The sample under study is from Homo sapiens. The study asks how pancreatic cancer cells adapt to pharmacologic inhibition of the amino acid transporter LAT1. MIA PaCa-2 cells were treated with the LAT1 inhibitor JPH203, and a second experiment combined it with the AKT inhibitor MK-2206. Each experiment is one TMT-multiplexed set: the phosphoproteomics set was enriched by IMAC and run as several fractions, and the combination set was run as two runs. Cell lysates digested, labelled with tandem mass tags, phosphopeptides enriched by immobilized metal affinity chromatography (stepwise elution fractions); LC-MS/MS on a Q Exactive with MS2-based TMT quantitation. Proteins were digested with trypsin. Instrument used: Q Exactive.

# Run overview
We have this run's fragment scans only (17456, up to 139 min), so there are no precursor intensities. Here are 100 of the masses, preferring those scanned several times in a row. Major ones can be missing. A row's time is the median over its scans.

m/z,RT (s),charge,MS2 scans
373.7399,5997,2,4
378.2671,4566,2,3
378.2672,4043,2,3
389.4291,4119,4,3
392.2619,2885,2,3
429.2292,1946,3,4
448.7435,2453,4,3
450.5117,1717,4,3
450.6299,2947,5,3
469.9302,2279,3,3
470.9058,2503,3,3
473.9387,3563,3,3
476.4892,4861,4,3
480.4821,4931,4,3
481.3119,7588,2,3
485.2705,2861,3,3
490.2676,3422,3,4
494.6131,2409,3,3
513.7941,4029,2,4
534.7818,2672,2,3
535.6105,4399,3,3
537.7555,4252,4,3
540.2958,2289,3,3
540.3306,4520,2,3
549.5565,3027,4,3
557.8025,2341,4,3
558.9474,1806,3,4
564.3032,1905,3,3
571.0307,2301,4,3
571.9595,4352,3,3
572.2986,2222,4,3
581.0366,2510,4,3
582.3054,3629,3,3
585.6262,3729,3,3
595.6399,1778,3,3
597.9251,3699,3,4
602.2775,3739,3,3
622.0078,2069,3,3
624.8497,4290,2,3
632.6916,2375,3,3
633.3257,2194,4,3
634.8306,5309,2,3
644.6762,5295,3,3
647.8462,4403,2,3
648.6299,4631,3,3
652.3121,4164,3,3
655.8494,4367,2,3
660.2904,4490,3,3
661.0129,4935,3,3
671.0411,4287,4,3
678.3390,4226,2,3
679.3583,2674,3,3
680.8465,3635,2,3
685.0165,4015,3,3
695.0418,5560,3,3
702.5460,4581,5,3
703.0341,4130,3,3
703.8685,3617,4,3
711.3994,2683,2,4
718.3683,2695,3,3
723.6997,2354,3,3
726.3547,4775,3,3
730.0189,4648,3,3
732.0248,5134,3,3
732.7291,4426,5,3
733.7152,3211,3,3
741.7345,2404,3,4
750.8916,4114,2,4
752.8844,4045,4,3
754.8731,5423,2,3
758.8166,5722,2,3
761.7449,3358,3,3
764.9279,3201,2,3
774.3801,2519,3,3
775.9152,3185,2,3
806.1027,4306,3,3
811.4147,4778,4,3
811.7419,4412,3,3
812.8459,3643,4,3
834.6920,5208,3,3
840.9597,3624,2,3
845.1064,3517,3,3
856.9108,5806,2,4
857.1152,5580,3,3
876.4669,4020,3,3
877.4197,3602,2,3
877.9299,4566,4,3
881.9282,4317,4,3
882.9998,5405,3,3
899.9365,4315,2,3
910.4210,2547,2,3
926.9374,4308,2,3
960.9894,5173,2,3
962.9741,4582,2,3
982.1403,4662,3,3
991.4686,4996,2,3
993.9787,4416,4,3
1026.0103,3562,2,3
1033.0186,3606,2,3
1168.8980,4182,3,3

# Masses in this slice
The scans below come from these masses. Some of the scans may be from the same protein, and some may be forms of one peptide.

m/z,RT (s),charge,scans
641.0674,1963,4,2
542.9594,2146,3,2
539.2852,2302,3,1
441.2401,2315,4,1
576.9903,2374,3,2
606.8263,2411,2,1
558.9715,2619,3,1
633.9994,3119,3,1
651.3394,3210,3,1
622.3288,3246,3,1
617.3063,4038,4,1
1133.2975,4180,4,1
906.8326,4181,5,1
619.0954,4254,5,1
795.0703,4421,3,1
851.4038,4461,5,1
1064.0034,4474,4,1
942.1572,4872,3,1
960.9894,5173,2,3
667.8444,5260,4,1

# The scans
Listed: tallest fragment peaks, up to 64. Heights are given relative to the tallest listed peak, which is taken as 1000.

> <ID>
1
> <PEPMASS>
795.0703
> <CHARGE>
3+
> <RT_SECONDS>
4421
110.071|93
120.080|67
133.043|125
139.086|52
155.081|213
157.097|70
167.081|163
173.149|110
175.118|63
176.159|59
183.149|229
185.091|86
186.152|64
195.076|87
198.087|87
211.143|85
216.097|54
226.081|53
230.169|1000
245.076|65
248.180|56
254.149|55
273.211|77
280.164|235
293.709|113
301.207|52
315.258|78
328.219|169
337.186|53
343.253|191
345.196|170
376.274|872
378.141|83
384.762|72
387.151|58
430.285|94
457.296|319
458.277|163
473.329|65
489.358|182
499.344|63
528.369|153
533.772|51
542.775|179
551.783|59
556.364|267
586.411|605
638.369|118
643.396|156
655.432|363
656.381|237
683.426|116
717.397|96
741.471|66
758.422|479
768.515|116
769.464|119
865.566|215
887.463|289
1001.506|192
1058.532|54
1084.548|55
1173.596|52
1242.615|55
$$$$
Matched peaks:
cleaved tag 230.17
y1 376.27
y3 586.41
b5 758.42
y4-H3PO4 655.43
b2 457.30
b6 887.46
b3 556.36
internal PL-CO 183.15
y6-H3PO4 865.57
b7 1001.51
b1 343.25
y2 489.36
y4-H3PO4^2 328.22
b4 643.40
a3 528.37
imm. C(cam) 133.04
y5-H3PO4 768.52
y3^2 293.71
internal NT-H2O 198.09
internal PL 211.14
internal PLS[Phospho] 378.14
a1 315.26
y5-H3PO4^2 384.76
internal DE 245.08
b10-H2O 1242.62
b8-H2O 1084.55
internal NT 216.10
b9 1173.60
Proposed sequence: [TMT6plex]-LNVSDENTASC[Carbamidomethyl]PLS[Phospho]PIK[TMT6plex] (confidence 99%)

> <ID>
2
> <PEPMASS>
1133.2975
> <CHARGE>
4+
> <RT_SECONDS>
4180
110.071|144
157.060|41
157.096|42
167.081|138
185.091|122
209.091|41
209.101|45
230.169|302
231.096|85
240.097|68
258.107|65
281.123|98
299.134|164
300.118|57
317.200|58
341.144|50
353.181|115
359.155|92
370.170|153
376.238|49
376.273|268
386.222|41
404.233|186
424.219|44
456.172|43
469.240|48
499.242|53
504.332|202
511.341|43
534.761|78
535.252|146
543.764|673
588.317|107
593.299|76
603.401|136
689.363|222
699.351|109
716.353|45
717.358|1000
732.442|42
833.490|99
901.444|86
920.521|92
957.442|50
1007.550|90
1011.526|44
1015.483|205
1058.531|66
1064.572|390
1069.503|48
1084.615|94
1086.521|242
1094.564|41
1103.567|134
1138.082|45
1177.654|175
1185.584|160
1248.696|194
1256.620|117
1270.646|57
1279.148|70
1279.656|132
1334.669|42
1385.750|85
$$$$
Matched peaks:
b5 717.36
y8 1064.57
cleaved tag 230.17
y1 376.27
b9 1086.52
a5 689.36
b8 1015.48
y2 504.33
y10 1248.70
b2 404.23
y9 1177.65
internal PSN 299.13
b10 1185.58
internal PSNA 370.17
imm. H 110.07
internal SP-H2O 167.08
y3 603.40
y23-H3PO4^2 iso1 1279.66
internal SP 185.09
b11 1256.62
b5-H2O 699.35
b4 588.32
y5 833.49
internal PSN-H2O 281.12
internal TEQ 359.16
y6 920.52
y7 1007.55
b7 901.44
internal TE 231.10
y11 1385.75
y23-H3PO4^2 1279.15
internal EQ-H2O 240.10
a9 1058.53
internal EQ 258.11
b1 317.20
internal TEQ-H2O 341.14
a2 376.24
b9-NH3 1069.50
internal PSNAV 469.24
internal HA 209.10
y4 732.44
internal SP-CO 157.10
b2-H2O 386.22
Proposed sequence: [TMT6plex]-SSPSEPSNAVASSSTEQPSVS[Phospho]PSSSVFSQHAIGSSTEVQK[TMT6plex] (confidence 40%) or [TMT6plex]-SSPSEPSNAVASSSTEQPSVSPSSS[Phospho]VFSQHAIGSSTEVQK[TMT6plex] (confidence 10%) or [TMT6plex]-SSPSEPSNAVASSSTEQPS[Phospho]VSPSSSVFSQHAIGSSTEVQK[TMT6plex] (confidence 10%) or [TMT6plex]-SSPSEPSNAVASSSTEQPSVSPS[Phospho]SSVFSQHAIGSSTEVQK[TMT6plex] (confidence 10%)
Too few site-determining ions to place the modification firmly.

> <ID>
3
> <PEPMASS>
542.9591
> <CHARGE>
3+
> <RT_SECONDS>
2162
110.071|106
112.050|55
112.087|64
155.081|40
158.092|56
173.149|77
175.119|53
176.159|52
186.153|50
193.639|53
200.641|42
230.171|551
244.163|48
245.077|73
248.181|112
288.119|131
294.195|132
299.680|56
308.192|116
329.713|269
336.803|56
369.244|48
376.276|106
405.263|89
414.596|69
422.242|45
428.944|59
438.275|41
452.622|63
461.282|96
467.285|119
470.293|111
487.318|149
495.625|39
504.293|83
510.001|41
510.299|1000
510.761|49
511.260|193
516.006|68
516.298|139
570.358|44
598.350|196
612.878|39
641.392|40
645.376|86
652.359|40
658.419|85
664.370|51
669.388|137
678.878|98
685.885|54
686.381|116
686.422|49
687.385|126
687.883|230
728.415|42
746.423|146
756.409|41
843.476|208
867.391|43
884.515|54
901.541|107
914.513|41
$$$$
Matched peaks:
p-H3PO4^3 510.30
cleaved tag 230.17
y6-H3PO4 843.48
b3-NH3 598.35
b2 487.32
y5-H3PO4 746.42
b4-NH3 669.39
y3-H3PO4 288.12
b3^2 308.19
b2-NH3 470.29
y4-H3PO4 645.38
imm. R-NH3 112.09
b3-NH3^2 299.68
b6 884.52
b1^2 193.64
b2^2 244.16
y6-H3PO4^2 422.24
y7-H3PO4 914.51
b7-NH3^2 612.88
Proposed sequence: [TMT6plex]-RTQAPTK[TMT6plex]AS[Phospho]E (confidence 99%)

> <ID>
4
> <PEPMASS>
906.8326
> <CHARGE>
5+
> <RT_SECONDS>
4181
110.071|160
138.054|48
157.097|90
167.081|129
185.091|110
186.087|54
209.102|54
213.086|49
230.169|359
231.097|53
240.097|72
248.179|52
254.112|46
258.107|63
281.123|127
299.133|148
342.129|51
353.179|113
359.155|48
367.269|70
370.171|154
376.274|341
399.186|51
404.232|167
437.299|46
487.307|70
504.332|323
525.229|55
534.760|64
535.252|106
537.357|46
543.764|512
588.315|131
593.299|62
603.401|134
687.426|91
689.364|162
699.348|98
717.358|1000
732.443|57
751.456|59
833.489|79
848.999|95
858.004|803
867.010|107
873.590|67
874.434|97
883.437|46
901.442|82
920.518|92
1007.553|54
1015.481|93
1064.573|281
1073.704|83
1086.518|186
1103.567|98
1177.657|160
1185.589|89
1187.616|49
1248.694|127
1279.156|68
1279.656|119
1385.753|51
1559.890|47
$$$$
Matched peaks:
b5 717.36
cleaved tag 230.17
y1 376.27
y2 504.33
y8 1064.57
b9 1086.52
b2 404.23
a5 689.36
y9 1177.66
imm. H 110.07
internal PSNA 370.17
internal PSN 299.13
y3 603.40
b4 588.32
internal SP-H2O 167.08
y10 1248.69
internal PSN-H2O 281.12
y23-H3PO4^2 iso1 1279.66
internal SP 185.09
b5-H2O 699.35
b8 1015.48
y6 920.52
internal SP-CO 157.10
b10 1185.59
b7 901.44
y5 833.49
internal EQ-H2O 240.10
y2-NH3 487.31
y23-H3PO4^2 1279.16
internal EQ 258.11
y4 732.44
y7 1007.55
internal NA 186.09
internal HA 209.10
internal TE 231.10
y11 1385.75
internal TE-H2O 213.09
internal TEQ 359.16
b7-H2O 883.44
Proposed sequence: [TMT6plex]-SSPSEPSNAVASSSTEQPSVS[Phospho]PSSSVFSQHAIGSSTEVQK[TMT6plex] (confidence 35%) or [TMT6plex]-SSPSEPSNAVASSSTEQPSVSPSSS[Phospho]VFSQHAIGSSTEVQK[TMT6plex] (confidence 10%) or [TMT6plex]-SSPSEPSNAVASSSTEQPSVSPS[Phospho]SSVFSQHAIGSSTEVQK[TMT6plex] (confidence 10%) or [TMT6plex]-SSPSEPSNAVASSSTEQPS[Phospho]VSPSSSVFSQHAIGSSTEVQK[TMT6plex] (confidence 10%)
Too few site-determining ions to place the modification firmly.

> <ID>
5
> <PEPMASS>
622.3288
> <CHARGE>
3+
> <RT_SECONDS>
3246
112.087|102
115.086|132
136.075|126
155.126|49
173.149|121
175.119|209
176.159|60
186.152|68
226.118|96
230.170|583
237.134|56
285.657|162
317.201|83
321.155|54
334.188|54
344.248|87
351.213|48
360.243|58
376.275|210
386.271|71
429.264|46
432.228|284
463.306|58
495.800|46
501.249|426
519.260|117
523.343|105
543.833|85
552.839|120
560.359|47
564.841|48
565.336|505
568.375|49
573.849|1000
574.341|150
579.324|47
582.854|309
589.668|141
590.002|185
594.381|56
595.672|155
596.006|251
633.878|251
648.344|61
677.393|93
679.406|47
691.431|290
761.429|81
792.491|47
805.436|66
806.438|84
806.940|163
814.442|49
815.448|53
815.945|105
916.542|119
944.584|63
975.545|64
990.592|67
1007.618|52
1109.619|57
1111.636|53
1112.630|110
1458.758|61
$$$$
Matched peaks:
cleaved tag 230.17
b3-H3PO4 501.25
y4 691.43
b2 432.23
y9^2 633.88
y1 376.28
p-H3PO4^3 iso1 590.00
p-H3PO4^3 589.67
y6 916.54
y2 523.34
imm. R-NH3 112.09
b1 317.20
y3 594.38
internal PPR 351.21
Proposed sequence: [TMT6plex]-SDS[Phospho]PPRPQPAFK[TMT6plex] (confidence 99%)

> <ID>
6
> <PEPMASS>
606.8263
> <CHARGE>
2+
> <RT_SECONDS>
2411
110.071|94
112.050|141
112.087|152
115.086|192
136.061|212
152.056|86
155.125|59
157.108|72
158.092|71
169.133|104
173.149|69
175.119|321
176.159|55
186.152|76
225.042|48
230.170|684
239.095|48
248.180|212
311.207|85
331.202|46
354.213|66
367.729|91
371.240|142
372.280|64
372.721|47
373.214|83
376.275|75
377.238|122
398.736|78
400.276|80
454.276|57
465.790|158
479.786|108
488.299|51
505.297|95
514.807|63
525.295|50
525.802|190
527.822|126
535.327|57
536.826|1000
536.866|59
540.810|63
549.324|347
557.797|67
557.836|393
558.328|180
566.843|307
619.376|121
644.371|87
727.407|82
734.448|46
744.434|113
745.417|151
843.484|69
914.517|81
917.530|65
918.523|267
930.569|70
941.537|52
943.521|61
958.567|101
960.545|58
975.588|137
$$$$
Matched peaks:
cleaved tag 230.17
p-H3PO4^2 557.84
y1 175.12
imm. R-NH3 112.09
y3 371.24
b1 377.24
b4-H3PO4 744.43
b2 505.30
b3-NH3 644.37
y1-H2O 157.11
y1-NH3 158.09
y3-NH3 354.21
y4-H3PO4 454.28
b4-H3PO4^2 372.72
Proposed sequence: [TMT6plex]-FQRT[Phospho]PVR (confidence 99%)

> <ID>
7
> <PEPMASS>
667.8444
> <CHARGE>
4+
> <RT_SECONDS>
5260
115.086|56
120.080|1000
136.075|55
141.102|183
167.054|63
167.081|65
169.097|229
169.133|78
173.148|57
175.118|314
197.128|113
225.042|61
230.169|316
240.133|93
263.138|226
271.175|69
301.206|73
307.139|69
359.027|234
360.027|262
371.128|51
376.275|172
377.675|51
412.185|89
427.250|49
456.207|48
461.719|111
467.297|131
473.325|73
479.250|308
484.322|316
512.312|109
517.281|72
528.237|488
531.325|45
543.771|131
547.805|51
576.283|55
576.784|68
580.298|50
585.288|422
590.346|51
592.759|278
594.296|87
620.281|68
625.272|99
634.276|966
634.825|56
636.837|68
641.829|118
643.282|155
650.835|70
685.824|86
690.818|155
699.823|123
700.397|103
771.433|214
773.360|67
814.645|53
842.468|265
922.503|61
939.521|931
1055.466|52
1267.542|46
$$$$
Matched peaks:
imm. F 120.08
b10-H2O^2 634.28
y9 939.52
b8^2 528.24
cleaved tag 230.17
y4 484.32
y1 175.12
b8-H3PO4^2 479.25
b9^2 592.76
y8 842.47
internal PA 169.10
y7 771.43
internal PA-CO 141.10
b10^2 643.28
b11-H2O^2 690.82
b9-H3PO4^2 543.77
y4-NH3 467.30
b11^2 699.82
internal PV 197.13
b7-H2O^2 461.72
b3-H3PO4 512.31
y6 700.40
internal PAA 240.13
b6-H2O^2 412.19
b10-H3PO4^2 594.30
internal PV-CO 169.13
b11-H3PO4^2 650.84
y2-NH3 271.18
b12^2 773.36
y9-NH3 922.50
b8 1055.47
b5^2 377.68
internal PAASE 456.21
b10-H2O 1267.54
Proposed sequence: [TMT6plex]-RGS[Phospho]SGSVDETLFALPAASEPVIR (confidence 50%) or [TMT6plex]-RGSS[Phospho]GSVDETLFALPAASEPVIR (confidence 35%) or [TMT6plex]-RGSSGS[Phospho]VDETLFALPAASEPVIR (confidence 10%)
Too few site-determining ions to place the modification firmly.

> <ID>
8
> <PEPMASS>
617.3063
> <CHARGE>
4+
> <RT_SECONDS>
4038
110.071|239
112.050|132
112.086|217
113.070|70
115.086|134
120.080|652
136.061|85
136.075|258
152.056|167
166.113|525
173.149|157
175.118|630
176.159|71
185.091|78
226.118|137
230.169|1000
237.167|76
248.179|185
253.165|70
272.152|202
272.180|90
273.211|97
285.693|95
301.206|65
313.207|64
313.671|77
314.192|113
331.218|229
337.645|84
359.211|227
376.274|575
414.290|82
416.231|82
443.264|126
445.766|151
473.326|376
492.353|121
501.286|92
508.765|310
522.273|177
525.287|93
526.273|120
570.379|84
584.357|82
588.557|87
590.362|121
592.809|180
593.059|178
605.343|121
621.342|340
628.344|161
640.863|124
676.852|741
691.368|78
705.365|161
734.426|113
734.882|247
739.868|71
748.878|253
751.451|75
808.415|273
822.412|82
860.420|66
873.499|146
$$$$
Matched peaks:
cleaved tag 230.17
imm. F 120.08
y1 175.12
y2^2 166.11
b3 621.34
y9-H3PO4^2 508.77
imm. Y 136.08
y2 331.22
b1 359.21
imm. R-NH3 112.09
y4^2 272.15
b2 522.27
b5^2 445.77
b5-NH3 873.50
y4-NH3 526.27
y2-NH3 314.19
b4 734.43
y4-H2O 525.29
p^3 822.41
y5-H3PO4^2 313.67
b11-NH3^2 739.87
y2-H2O 313.21
Proposed sequence: [TMT6plex]-EYVLRPSYNGSFVT[Phospho]PDRR selected as M+1 (confidence 80%)

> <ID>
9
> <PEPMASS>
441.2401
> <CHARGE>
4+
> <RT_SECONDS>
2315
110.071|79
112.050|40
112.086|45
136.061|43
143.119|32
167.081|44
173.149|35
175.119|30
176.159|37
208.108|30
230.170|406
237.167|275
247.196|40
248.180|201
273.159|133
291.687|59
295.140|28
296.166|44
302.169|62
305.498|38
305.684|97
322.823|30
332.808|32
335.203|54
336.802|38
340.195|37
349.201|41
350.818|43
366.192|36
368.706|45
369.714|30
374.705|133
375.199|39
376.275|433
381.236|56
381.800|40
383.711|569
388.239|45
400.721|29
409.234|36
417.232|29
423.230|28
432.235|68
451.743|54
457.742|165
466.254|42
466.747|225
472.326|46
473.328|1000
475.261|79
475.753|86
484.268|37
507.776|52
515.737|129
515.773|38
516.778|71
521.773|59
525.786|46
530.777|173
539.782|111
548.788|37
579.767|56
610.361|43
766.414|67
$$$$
Matched peaks:
y2 473.33
b5-H3PO4^2 383.71
y1 376.28
cleaved tag 230.17
y2^2 237.17
b7-H2O^2 515.74
b8-H3PO4^2 539.78
b3^2 305.68
b7-H3PO4^2 475.75
imm. H 110.07
b6-H3PO4^2 432.24
b5-H3PO4 766.41
b8-H2O^2 579.77
imm. R-NH3 112.09
b3 610.36
b4^2 349.20
b4-H2O^2 340.20
Proposed sequence: [TMT6plex]-RSHSS[Phospho]PSQIPK[TMT6plex] (confidence 75%) or [TMT6plex]-RSHS[Phospho]SPSQIPK[TMT6plex] (confidence 20%)
Too few site-determining ions to place the modification firmly.

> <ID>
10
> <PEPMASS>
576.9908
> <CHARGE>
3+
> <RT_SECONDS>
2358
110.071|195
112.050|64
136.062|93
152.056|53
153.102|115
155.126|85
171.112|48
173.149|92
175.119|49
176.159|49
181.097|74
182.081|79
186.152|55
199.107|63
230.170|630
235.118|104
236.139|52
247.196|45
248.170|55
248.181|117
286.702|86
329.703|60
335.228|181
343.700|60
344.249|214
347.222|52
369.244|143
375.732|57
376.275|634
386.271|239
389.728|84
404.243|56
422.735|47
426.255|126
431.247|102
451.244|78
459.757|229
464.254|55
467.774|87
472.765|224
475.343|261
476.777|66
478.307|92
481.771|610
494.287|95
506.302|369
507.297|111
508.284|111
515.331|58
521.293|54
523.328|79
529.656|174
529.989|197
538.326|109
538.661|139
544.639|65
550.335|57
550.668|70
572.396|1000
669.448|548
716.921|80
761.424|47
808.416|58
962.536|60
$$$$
Matched peaks:
y3 572.40
y1 376.28
cleaved tag 230.17
b7-H3PO4^2 481.77
y4 669.45
b2-NH3 506.30
y2 475.34
b1 386.27
imm. H 110.07
y4^2 335.23
internal HP 235.12
b6-H2O^2 431.25
y3^2 286.70
b5^2 389.73
b2 523.33
internal PT-H2O 181.10
internal PT 199.11
b7-H3PO4 962.54
internal PT-CO 171.11
b5-NH3 761.42
Proposed sequence: [TMT6plex]-RHPTGTT[Phospho]PPVK[TMT6plex] (confidence 50%) or [TMT6plex]-RHPTGT[Phospho]TPPVK[TMT6plex] (confidence 45%)
Too few site-determining ions to place the modification firmly.

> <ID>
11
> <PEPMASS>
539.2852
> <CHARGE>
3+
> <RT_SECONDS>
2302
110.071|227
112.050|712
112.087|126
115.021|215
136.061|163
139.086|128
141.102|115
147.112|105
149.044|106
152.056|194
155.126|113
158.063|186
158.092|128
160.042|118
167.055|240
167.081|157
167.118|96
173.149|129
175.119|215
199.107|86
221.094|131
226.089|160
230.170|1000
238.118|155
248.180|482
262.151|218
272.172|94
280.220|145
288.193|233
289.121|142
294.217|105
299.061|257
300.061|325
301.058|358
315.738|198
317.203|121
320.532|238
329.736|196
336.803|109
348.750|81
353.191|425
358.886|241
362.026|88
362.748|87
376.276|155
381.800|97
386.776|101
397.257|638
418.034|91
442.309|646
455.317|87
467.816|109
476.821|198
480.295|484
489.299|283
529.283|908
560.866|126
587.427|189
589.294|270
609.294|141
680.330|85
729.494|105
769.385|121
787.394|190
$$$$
Matched peaks: no ion series assigned
Proposed sequence: not identified

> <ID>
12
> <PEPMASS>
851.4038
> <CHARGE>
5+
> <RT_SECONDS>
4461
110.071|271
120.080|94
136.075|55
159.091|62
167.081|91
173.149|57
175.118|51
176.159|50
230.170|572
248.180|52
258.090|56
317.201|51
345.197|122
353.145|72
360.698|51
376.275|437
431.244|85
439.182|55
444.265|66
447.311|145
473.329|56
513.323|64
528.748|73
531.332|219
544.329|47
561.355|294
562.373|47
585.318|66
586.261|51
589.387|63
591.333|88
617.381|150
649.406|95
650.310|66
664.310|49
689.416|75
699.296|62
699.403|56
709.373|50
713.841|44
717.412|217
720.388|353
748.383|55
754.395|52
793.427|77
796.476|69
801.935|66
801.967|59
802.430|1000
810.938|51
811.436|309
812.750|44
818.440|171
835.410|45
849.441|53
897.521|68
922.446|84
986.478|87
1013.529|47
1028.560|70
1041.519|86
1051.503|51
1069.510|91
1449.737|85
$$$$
Matched peaks:
cleaved tag 230.17
y1 376.28
y3 561.36
imm. H 110.07
b3 531.33
b4 717.41
y2 447.31
a4 689.42
b3-H2O 513.32
imm. W 159.09
b4-H2O 699.40
internal PPEN[Deamidated] 439.18
b1 317.20
y3-NH3 544.33
Proposed sequence: [TMT6plex]-SLTWPPS[Phospho]GSPSHAGTTPPEN[Deamidated]GLSEHPC[Carbamidomethyl]ETEQINAK[TMT6plex] (confidence 20%) or [TMT6plex]-SLTWPPSGS[Phospho]PSHAGTTPPENGLSEHPC[Carbamidomethyl]ETEQINAK[TMT6plex] selected as M+1 (confidence 20%) or [TMT6plex]-SLTWPPS[Phospho]GSPSHAGTTPPENGLSEHPC[Carbamidomethyl]ETEQINAK[TMT6plex] selected as M+1 (confidence 5%)

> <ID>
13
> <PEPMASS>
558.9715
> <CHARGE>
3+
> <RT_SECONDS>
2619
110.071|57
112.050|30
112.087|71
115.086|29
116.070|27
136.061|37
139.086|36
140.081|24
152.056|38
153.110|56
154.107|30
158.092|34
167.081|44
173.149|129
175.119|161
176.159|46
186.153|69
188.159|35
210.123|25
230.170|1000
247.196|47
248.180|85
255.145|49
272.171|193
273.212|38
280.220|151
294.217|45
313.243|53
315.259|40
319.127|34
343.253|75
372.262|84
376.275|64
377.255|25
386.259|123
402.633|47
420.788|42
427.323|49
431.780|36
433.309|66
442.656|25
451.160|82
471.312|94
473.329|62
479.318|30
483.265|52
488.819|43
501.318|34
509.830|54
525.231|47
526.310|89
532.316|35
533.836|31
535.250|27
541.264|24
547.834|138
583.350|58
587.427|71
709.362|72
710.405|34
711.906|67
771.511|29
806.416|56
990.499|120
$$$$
Matched peaks:
cleaved tag 230.17
y2 272.17
y1 175.12
b6^2 547.83
b3^2 386.26
y10-H3PO4 990.50
p-H3PO4^3 526.31
y7-H3PO4 709.36
imm. R-NH3 112.09
b1 587.43
b7^2 583.35
y8-H3PO4 806.42
y5-H3PO4 483.27
y2-NH3 255.15
b1^2 294.22
y1-NH3 158.09
b3 771.51
b3-H2O^2 377.26
Proposed sequence: [TMT6plex]-K[TMT6plex]PSPPEAAS[Phospho]PR (confidence 99%)

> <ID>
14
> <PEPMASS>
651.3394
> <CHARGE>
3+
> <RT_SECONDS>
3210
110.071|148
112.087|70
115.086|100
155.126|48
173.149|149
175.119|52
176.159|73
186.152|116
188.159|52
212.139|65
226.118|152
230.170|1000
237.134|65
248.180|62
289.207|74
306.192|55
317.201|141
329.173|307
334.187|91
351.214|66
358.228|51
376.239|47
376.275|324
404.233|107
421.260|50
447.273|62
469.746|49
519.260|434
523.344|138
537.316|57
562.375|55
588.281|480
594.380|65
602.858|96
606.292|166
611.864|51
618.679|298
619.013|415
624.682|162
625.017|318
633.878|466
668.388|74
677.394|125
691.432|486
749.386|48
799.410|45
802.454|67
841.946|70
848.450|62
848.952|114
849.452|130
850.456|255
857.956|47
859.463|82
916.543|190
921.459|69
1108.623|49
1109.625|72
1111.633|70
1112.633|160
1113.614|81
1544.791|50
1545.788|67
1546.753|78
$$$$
Against scan 5, the neutral mass is about 87.03 Da heavier. Shared peaks include scan 5's b1, y1, y2, y3, y4, y6 and y9^2. Moved by the same mass: scan 5's b2 to 519.26 (b3 here).
Matched peaks:
cleaved tag 230.17
y4 691.43
b4-H3PO4 588.28
y9^2 633.88
b3 519.26
p-H3PO4^3 iso1 619.01
y1 376.28
p-H3PO4^3 618.68
y6 916.54
b1 317.20
y2 523.34
b2 404.23
y10-H3PO4^2 668.39
a1 289.21
imm. R-NH3 112.09
internal PPR 351.21
y3 594.38
b7-H3PO4^2 469.75
a2 376.24
Proposed sequence: [TMT6plex]-SSDS[Phospho]PPRPQPAFK[TMT6plex] (confidence 99%)

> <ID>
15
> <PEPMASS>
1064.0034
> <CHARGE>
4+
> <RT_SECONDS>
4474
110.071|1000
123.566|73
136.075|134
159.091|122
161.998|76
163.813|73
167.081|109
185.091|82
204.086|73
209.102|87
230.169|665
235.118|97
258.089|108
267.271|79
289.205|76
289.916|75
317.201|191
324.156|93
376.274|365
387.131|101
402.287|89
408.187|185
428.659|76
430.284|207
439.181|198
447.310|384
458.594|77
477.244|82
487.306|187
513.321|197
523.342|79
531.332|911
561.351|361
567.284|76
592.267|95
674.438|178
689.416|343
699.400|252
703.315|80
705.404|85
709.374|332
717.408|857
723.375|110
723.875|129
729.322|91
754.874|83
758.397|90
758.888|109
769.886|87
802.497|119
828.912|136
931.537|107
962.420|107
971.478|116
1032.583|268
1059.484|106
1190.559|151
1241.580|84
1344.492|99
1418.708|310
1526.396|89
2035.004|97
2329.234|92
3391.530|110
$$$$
Matched peaks:
imm. H 110.07
b3 531.33
b4 717.41
cleaved tag 230.17
y2 447.31
y1 376.27
y3 561.35
a4 689.42
y10 1418.71
y7 1032.58
b4-H2O 699.40
b2 430.28
internal PPEN[Deamidated] 439.18
b3-H2O 513.32
b1 317.20
y4 674.44
y19^2 1190.56
b12-H3PO4^2 iso1 723.88
imm. W 159.09
y5 802.50
y15^2 971.48
b12-H3PO4^2 723.38
b13-H3PO4^2 758.89
internal SP-H2O 167.08
internal PC[Carbamidomethyl] 258.09
y6 931.54
internal PC[Carbamidomethyl]E 387.13
internal HP 235.12
internal PPE 324.16
a2 402.29
internal HA 209.10
b22^2 1241.58
internal SP 185.09
a1 289.21
Proposed sequence: [TMT6plex]-SLTWPPS[Phospho]GSPSHAGTTPPEN[Deamidated]GLSEHPC[Carbamidomethyl]ETEQINAK[TMT6plex] (confidence 85%)

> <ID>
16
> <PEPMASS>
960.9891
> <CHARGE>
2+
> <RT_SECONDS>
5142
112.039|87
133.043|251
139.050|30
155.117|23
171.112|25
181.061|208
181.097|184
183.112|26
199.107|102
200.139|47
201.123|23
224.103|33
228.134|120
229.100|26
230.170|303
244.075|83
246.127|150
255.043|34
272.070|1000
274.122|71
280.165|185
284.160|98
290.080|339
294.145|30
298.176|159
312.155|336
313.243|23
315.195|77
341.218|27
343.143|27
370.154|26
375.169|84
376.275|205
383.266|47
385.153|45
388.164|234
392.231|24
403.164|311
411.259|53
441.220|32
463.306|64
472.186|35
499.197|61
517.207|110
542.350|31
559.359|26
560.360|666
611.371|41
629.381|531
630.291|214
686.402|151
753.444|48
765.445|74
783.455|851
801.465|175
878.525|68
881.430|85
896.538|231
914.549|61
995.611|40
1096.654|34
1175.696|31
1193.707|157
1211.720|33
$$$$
Matched peaks:
b2-H2O 272.07
y6-H3PO4 783.46
y3 560.36
y4-H3PO4 629.38
b2 290.08
b3 403.16
cleaved tag 230.17
imm. C(cam) 133.04
internal C[Carbamidomethyl]IN 388.16
y7-H3PO4 896.54
b5 630.29
y1 376.28
internal PTV-H2O 280.17
internal PT-H2O 181.10
internal PTV 298.18
y10-H3PO4 1193.71
y5-H3PO4 686.40
internal C[Carbamidomethyl]I-CO 246.13
internal IN 228.13
b4 517.21
internal PT 199.11
y6 881.43
a3 375.17
internal C[Carbamidomethyl]I 274.12
y2 463.31
b4-H2O 499.20
internal LPTV 411.26
internal IN-CO 200.14
b3-H2O 385.15
y8-H3PO4 995.61
y9-H3PO4 1096.65
y3-H2O 542.35
internal INL 341.22
internal TV-H2O 183.11
internal PT-CO 171.11
internal TV 201.12
Proposed sequence: [Acetyl]-SC[Carbamidomethyl]INLPTVLPGS[Phospho]PSK[TMT6plex] (confidence 99%)

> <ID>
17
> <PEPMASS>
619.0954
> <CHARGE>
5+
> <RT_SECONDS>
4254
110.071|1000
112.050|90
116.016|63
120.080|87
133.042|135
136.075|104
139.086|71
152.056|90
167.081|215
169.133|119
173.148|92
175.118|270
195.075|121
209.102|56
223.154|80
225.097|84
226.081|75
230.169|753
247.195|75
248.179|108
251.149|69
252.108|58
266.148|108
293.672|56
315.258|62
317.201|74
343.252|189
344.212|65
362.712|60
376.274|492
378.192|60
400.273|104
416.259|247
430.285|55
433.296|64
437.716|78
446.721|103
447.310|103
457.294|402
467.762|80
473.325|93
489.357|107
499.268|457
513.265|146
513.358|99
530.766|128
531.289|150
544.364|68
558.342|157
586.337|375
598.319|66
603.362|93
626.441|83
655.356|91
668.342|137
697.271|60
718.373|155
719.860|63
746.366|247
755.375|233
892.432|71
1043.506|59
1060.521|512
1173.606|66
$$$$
Matched peaks:
imm. H 110.07
cleaved tag 230.17
y9 1060.52
b2 457.29
b3 586.34
y1 175.12
y3 416.26
b4 746.37
y6 755.38
b1 343.25
a3 558.34
a4 718.37
y4 531.29
y5 668.34
imm. C(cam) 133.04
y9^2 530.77
y4^2 266.15
y7^2 446.72
internal HS 225.10
internal HL-CO 223.15
y7-H2O^2 437.72
y7 892.43
internal HL 251.15
y10 1173.61
a1 315.26
y6^2 378.19
y9-NH3 1043.51
internal NH 252.11
internal AH 209.10
Proposed sequence: [TMT6plex]-LNEC[Carbamidomethyl]IS[Phospho]PVANEMNHLPAHSHDLQR (confidence 99%)

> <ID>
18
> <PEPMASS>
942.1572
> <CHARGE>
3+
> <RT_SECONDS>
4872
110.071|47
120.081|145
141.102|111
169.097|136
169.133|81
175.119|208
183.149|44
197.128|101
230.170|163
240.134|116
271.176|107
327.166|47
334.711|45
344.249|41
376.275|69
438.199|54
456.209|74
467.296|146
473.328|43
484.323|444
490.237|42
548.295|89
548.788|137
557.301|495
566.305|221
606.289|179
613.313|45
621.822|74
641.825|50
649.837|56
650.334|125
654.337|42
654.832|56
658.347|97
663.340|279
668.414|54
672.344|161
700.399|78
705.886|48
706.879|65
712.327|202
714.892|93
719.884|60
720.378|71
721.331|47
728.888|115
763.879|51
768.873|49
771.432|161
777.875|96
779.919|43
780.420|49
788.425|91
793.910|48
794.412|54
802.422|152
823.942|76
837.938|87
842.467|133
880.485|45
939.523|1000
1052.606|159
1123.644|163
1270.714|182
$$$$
Matched peaks:
y9 939.52
b9-H3PO4^2 557.30
y4 484.32
y1 175.12
b11-H2O^2 712.33
y12 1270.71
b9^2 606.29
cleaved tag 230.17
y11 1123.64
y7 771.43
b11-H3PO4^2 672.34
y10 1052.61
b13-H3PO4^2 802.42
y4-NH3 467.30
imm. F 120.08
internal PA 169.10
y8 842.47
internal PAA 240.13
b12-H3PO4^2 728.89
internal PA-CO 141.10
y2-NH3 271.18
internal PV 197.13
b12^2 777.88
b14-H3PO4^2 837.94
internal PV-CO 169.13
y6 700.40
b10-H3PO4^2 621.82
internal PAASE 456.21
b4-H3PO4 668.41
b12-H2O^2 768.87
internal PAAS 327.17
b11^2 721.33
b4-H3PO4^2 334.71
b7-H2O^2 490.24
Proposed sequence: [TMT6plex]-RRGS[Phospho]SGSVDETLFALPAASEPVIR (confidence 85%) or [TMT6plex]-RRGSSGS[Phospho]VDETLFALPAASEPVIR (confidence 10%)
Too few site-determining ions to place the modification firmly.

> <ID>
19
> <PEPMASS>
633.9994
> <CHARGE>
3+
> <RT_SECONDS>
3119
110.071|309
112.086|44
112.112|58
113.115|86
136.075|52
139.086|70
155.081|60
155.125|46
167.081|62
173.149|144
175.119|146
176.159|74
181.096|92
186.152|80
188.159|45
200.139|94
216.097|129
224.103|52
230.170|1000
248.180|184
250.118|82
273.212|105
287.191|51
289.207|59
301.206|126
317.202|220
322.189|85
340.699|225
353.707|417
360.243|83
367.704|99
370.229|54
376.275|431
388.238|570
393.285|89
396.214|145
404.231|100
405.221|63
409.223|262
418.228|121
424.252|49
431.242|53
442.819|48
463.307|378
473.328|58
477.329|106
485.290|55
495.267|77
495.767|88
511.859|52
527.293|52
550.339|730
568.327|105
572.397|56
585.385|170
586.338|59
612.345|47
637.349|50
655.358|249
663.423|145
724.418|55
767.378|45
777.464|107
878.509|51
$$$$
Matched peaks:
cleaved tag 230.17
y3 550.34
b2 388.24
y1 376.28
y2 463.31
b5-H3PO4 655.36
b1 317.20
y4 663.42
y5 777.46
b4-H2O 568.33
a2 360.24
a1 289.21
b4 586.34
b3 485.29
b2-H2O 370.23
y6-NH3^2 431.24
y6 878.51
Proposed sequence: [TMT6plex]-SAPTS[Phospho]PTATNISSK[TMT6plex] (confidence 95%)

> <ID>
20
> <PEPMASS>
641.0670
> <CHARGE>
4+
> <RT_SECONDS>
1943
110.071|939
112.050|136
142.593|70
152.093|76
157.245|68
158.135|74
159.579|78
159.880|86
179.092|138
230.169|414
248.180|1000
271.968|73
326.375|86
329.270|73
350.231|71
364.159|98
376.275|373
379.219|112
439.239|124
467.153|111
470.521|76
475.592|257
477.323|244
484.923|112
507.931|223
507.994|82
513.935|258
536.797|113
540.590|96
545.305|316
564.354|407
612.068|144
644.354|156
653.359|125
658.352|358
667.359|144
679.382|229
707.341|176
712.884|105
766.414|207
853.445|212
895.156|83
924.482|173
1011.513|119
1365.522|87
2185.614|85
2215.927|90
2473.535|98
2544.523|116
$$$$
Matched peaks: no ion series assigned
Proposed sequence: unassigned

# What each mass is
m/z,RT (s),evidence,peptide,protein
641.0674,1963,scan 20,unknown,-
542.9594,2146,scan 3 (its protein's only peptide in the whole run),[TMT6plex]-RTQAPTK[TMT6plex]AS[Phospho]E,RPL29 (rests on one peptide)
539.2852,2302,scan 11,unknown,-
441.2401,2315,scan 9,[TMT6plex]-RSHSS[Phospho]PSQIPK[TMT6plex] (site uncertain),PEAK1
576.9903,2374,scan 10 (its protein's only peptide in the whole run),[TMT6plex]-RHPTGTT[Phospho]PPVK[TMT6plex] (site uncertain),SIN3A (rests on one peptide)
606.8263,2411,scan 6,[TMT6plex]-FQRT[Phospho]PVR,ARHGAP11A
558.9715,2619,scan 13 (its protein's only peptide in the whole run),[TMT6plex]-K[TMT6plex]PSPPEAAS[Phospho]PR,KIF26A (rests on one peptide)
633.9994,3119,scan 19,[TMT6plex]-SAPTS[Phospho]PTATNISSK[TMT6plex],PEAK1
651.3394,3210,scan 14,[TMT6plex]-SSDS[Phospho]PPRPQPAFK[TMT6plex],RTN4
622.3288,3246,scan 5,[TMT6plex]-SDS[Phospho]PPRPQPAFK[TMT6plex],RTN4
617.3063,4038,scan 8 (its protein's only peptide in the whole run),[TMT6plex]-EYVLRPSYNGSFVT[Phospho]PDRR selected as M+1 (uncertain),"TOPORS, if the peptide is right (rests on one peptide)"
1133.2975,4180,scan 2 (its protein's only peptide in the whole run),[TMT6plex]-SSPSEPSNAVASSSTEQPSVS[Phospho]PSSSVFSQHAIGSSTEVQK[TMT6plex] (only a guess),"ZMYM1, if the peptide is right (rests on one peptide)"
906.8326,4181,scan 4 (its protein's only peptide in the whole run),[TMT6plex]-SSPSEPSNAVASSSTEQPSVS[Phospho]PSSSVFSQHAIGSSTEVQK[TMT6plex] (only a guess),"ZMYM1, if the peptide is right (rests on one peptide)"
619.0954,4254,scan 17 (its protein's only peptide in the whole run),[TMT6plex]-LNEC[Carbamidomethyl]IS[Phospho]PVANEMNHLPAHSHDLQR,SP100 (rests on one peptide)
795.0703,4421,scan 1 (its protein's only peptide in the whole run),[TMT6plex]-LNVSDENTASC[Carbamidomethyl]PLS[Phospho]PIK[TMT6plex],LCORL (rests on one peptide)
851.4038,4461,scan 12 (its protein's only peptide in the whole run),[TMT6plex]-SLTWPPS[Phospho]GSPSHAGTTPPEN[Deamidated]GLSEHPC[Carbamidomethyl]ETEQINAK[TMT6plex] (only a guess),"SP100, if the peptide is right (rests on one peptide)"
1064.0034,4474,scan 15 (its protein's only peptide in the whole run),[TMT6plex]-SLTWPPS[Phospho]GSPSHAGTTPPEN[Deamidated]GLSEHPC[Carbamidomethyl]ETEQINAK[TMT6plex],SP100 (rests on one peptide)
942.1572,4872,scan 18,[TMT6plex]-RRGS[Phospho]SGSVDETLFALPAASEPVIR (site uncertain),RTN4
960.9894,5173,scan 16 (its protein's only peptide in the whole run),[Acetyl]-SC[Carbamidomethyl]INLPTVLPGS[Phospho]PSK[TMT6plex],TK1 (rests on one peptide)
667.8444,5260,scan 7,[TMT6plex]-RGS[Phospho]SGSVDETLFALPAASEPVIR (site uncertain),RTN4

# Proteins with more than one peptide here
- Scans 5, 7, 14 and 18: 4 peptides of Reticulon-4 (RTN4, Q9NQC3). These scans cover residues 12-24 and 178-201 of its 1192 residues.
- Scans 9 and 19: 2 peptides of Inactive tyrosine-protein kinase PEAK1 (PEAK1, Q9H792). These scans cover residues 568-581 and 1032-1042 of its 1746 residues.
- Scans 15 and 17: 2 peptides of Nuclear autoantigen Sp-100 (SP100, P23497). These scans cover residues 13-36 and 183-217 of its 879 residues. Scan 12 may belong here too.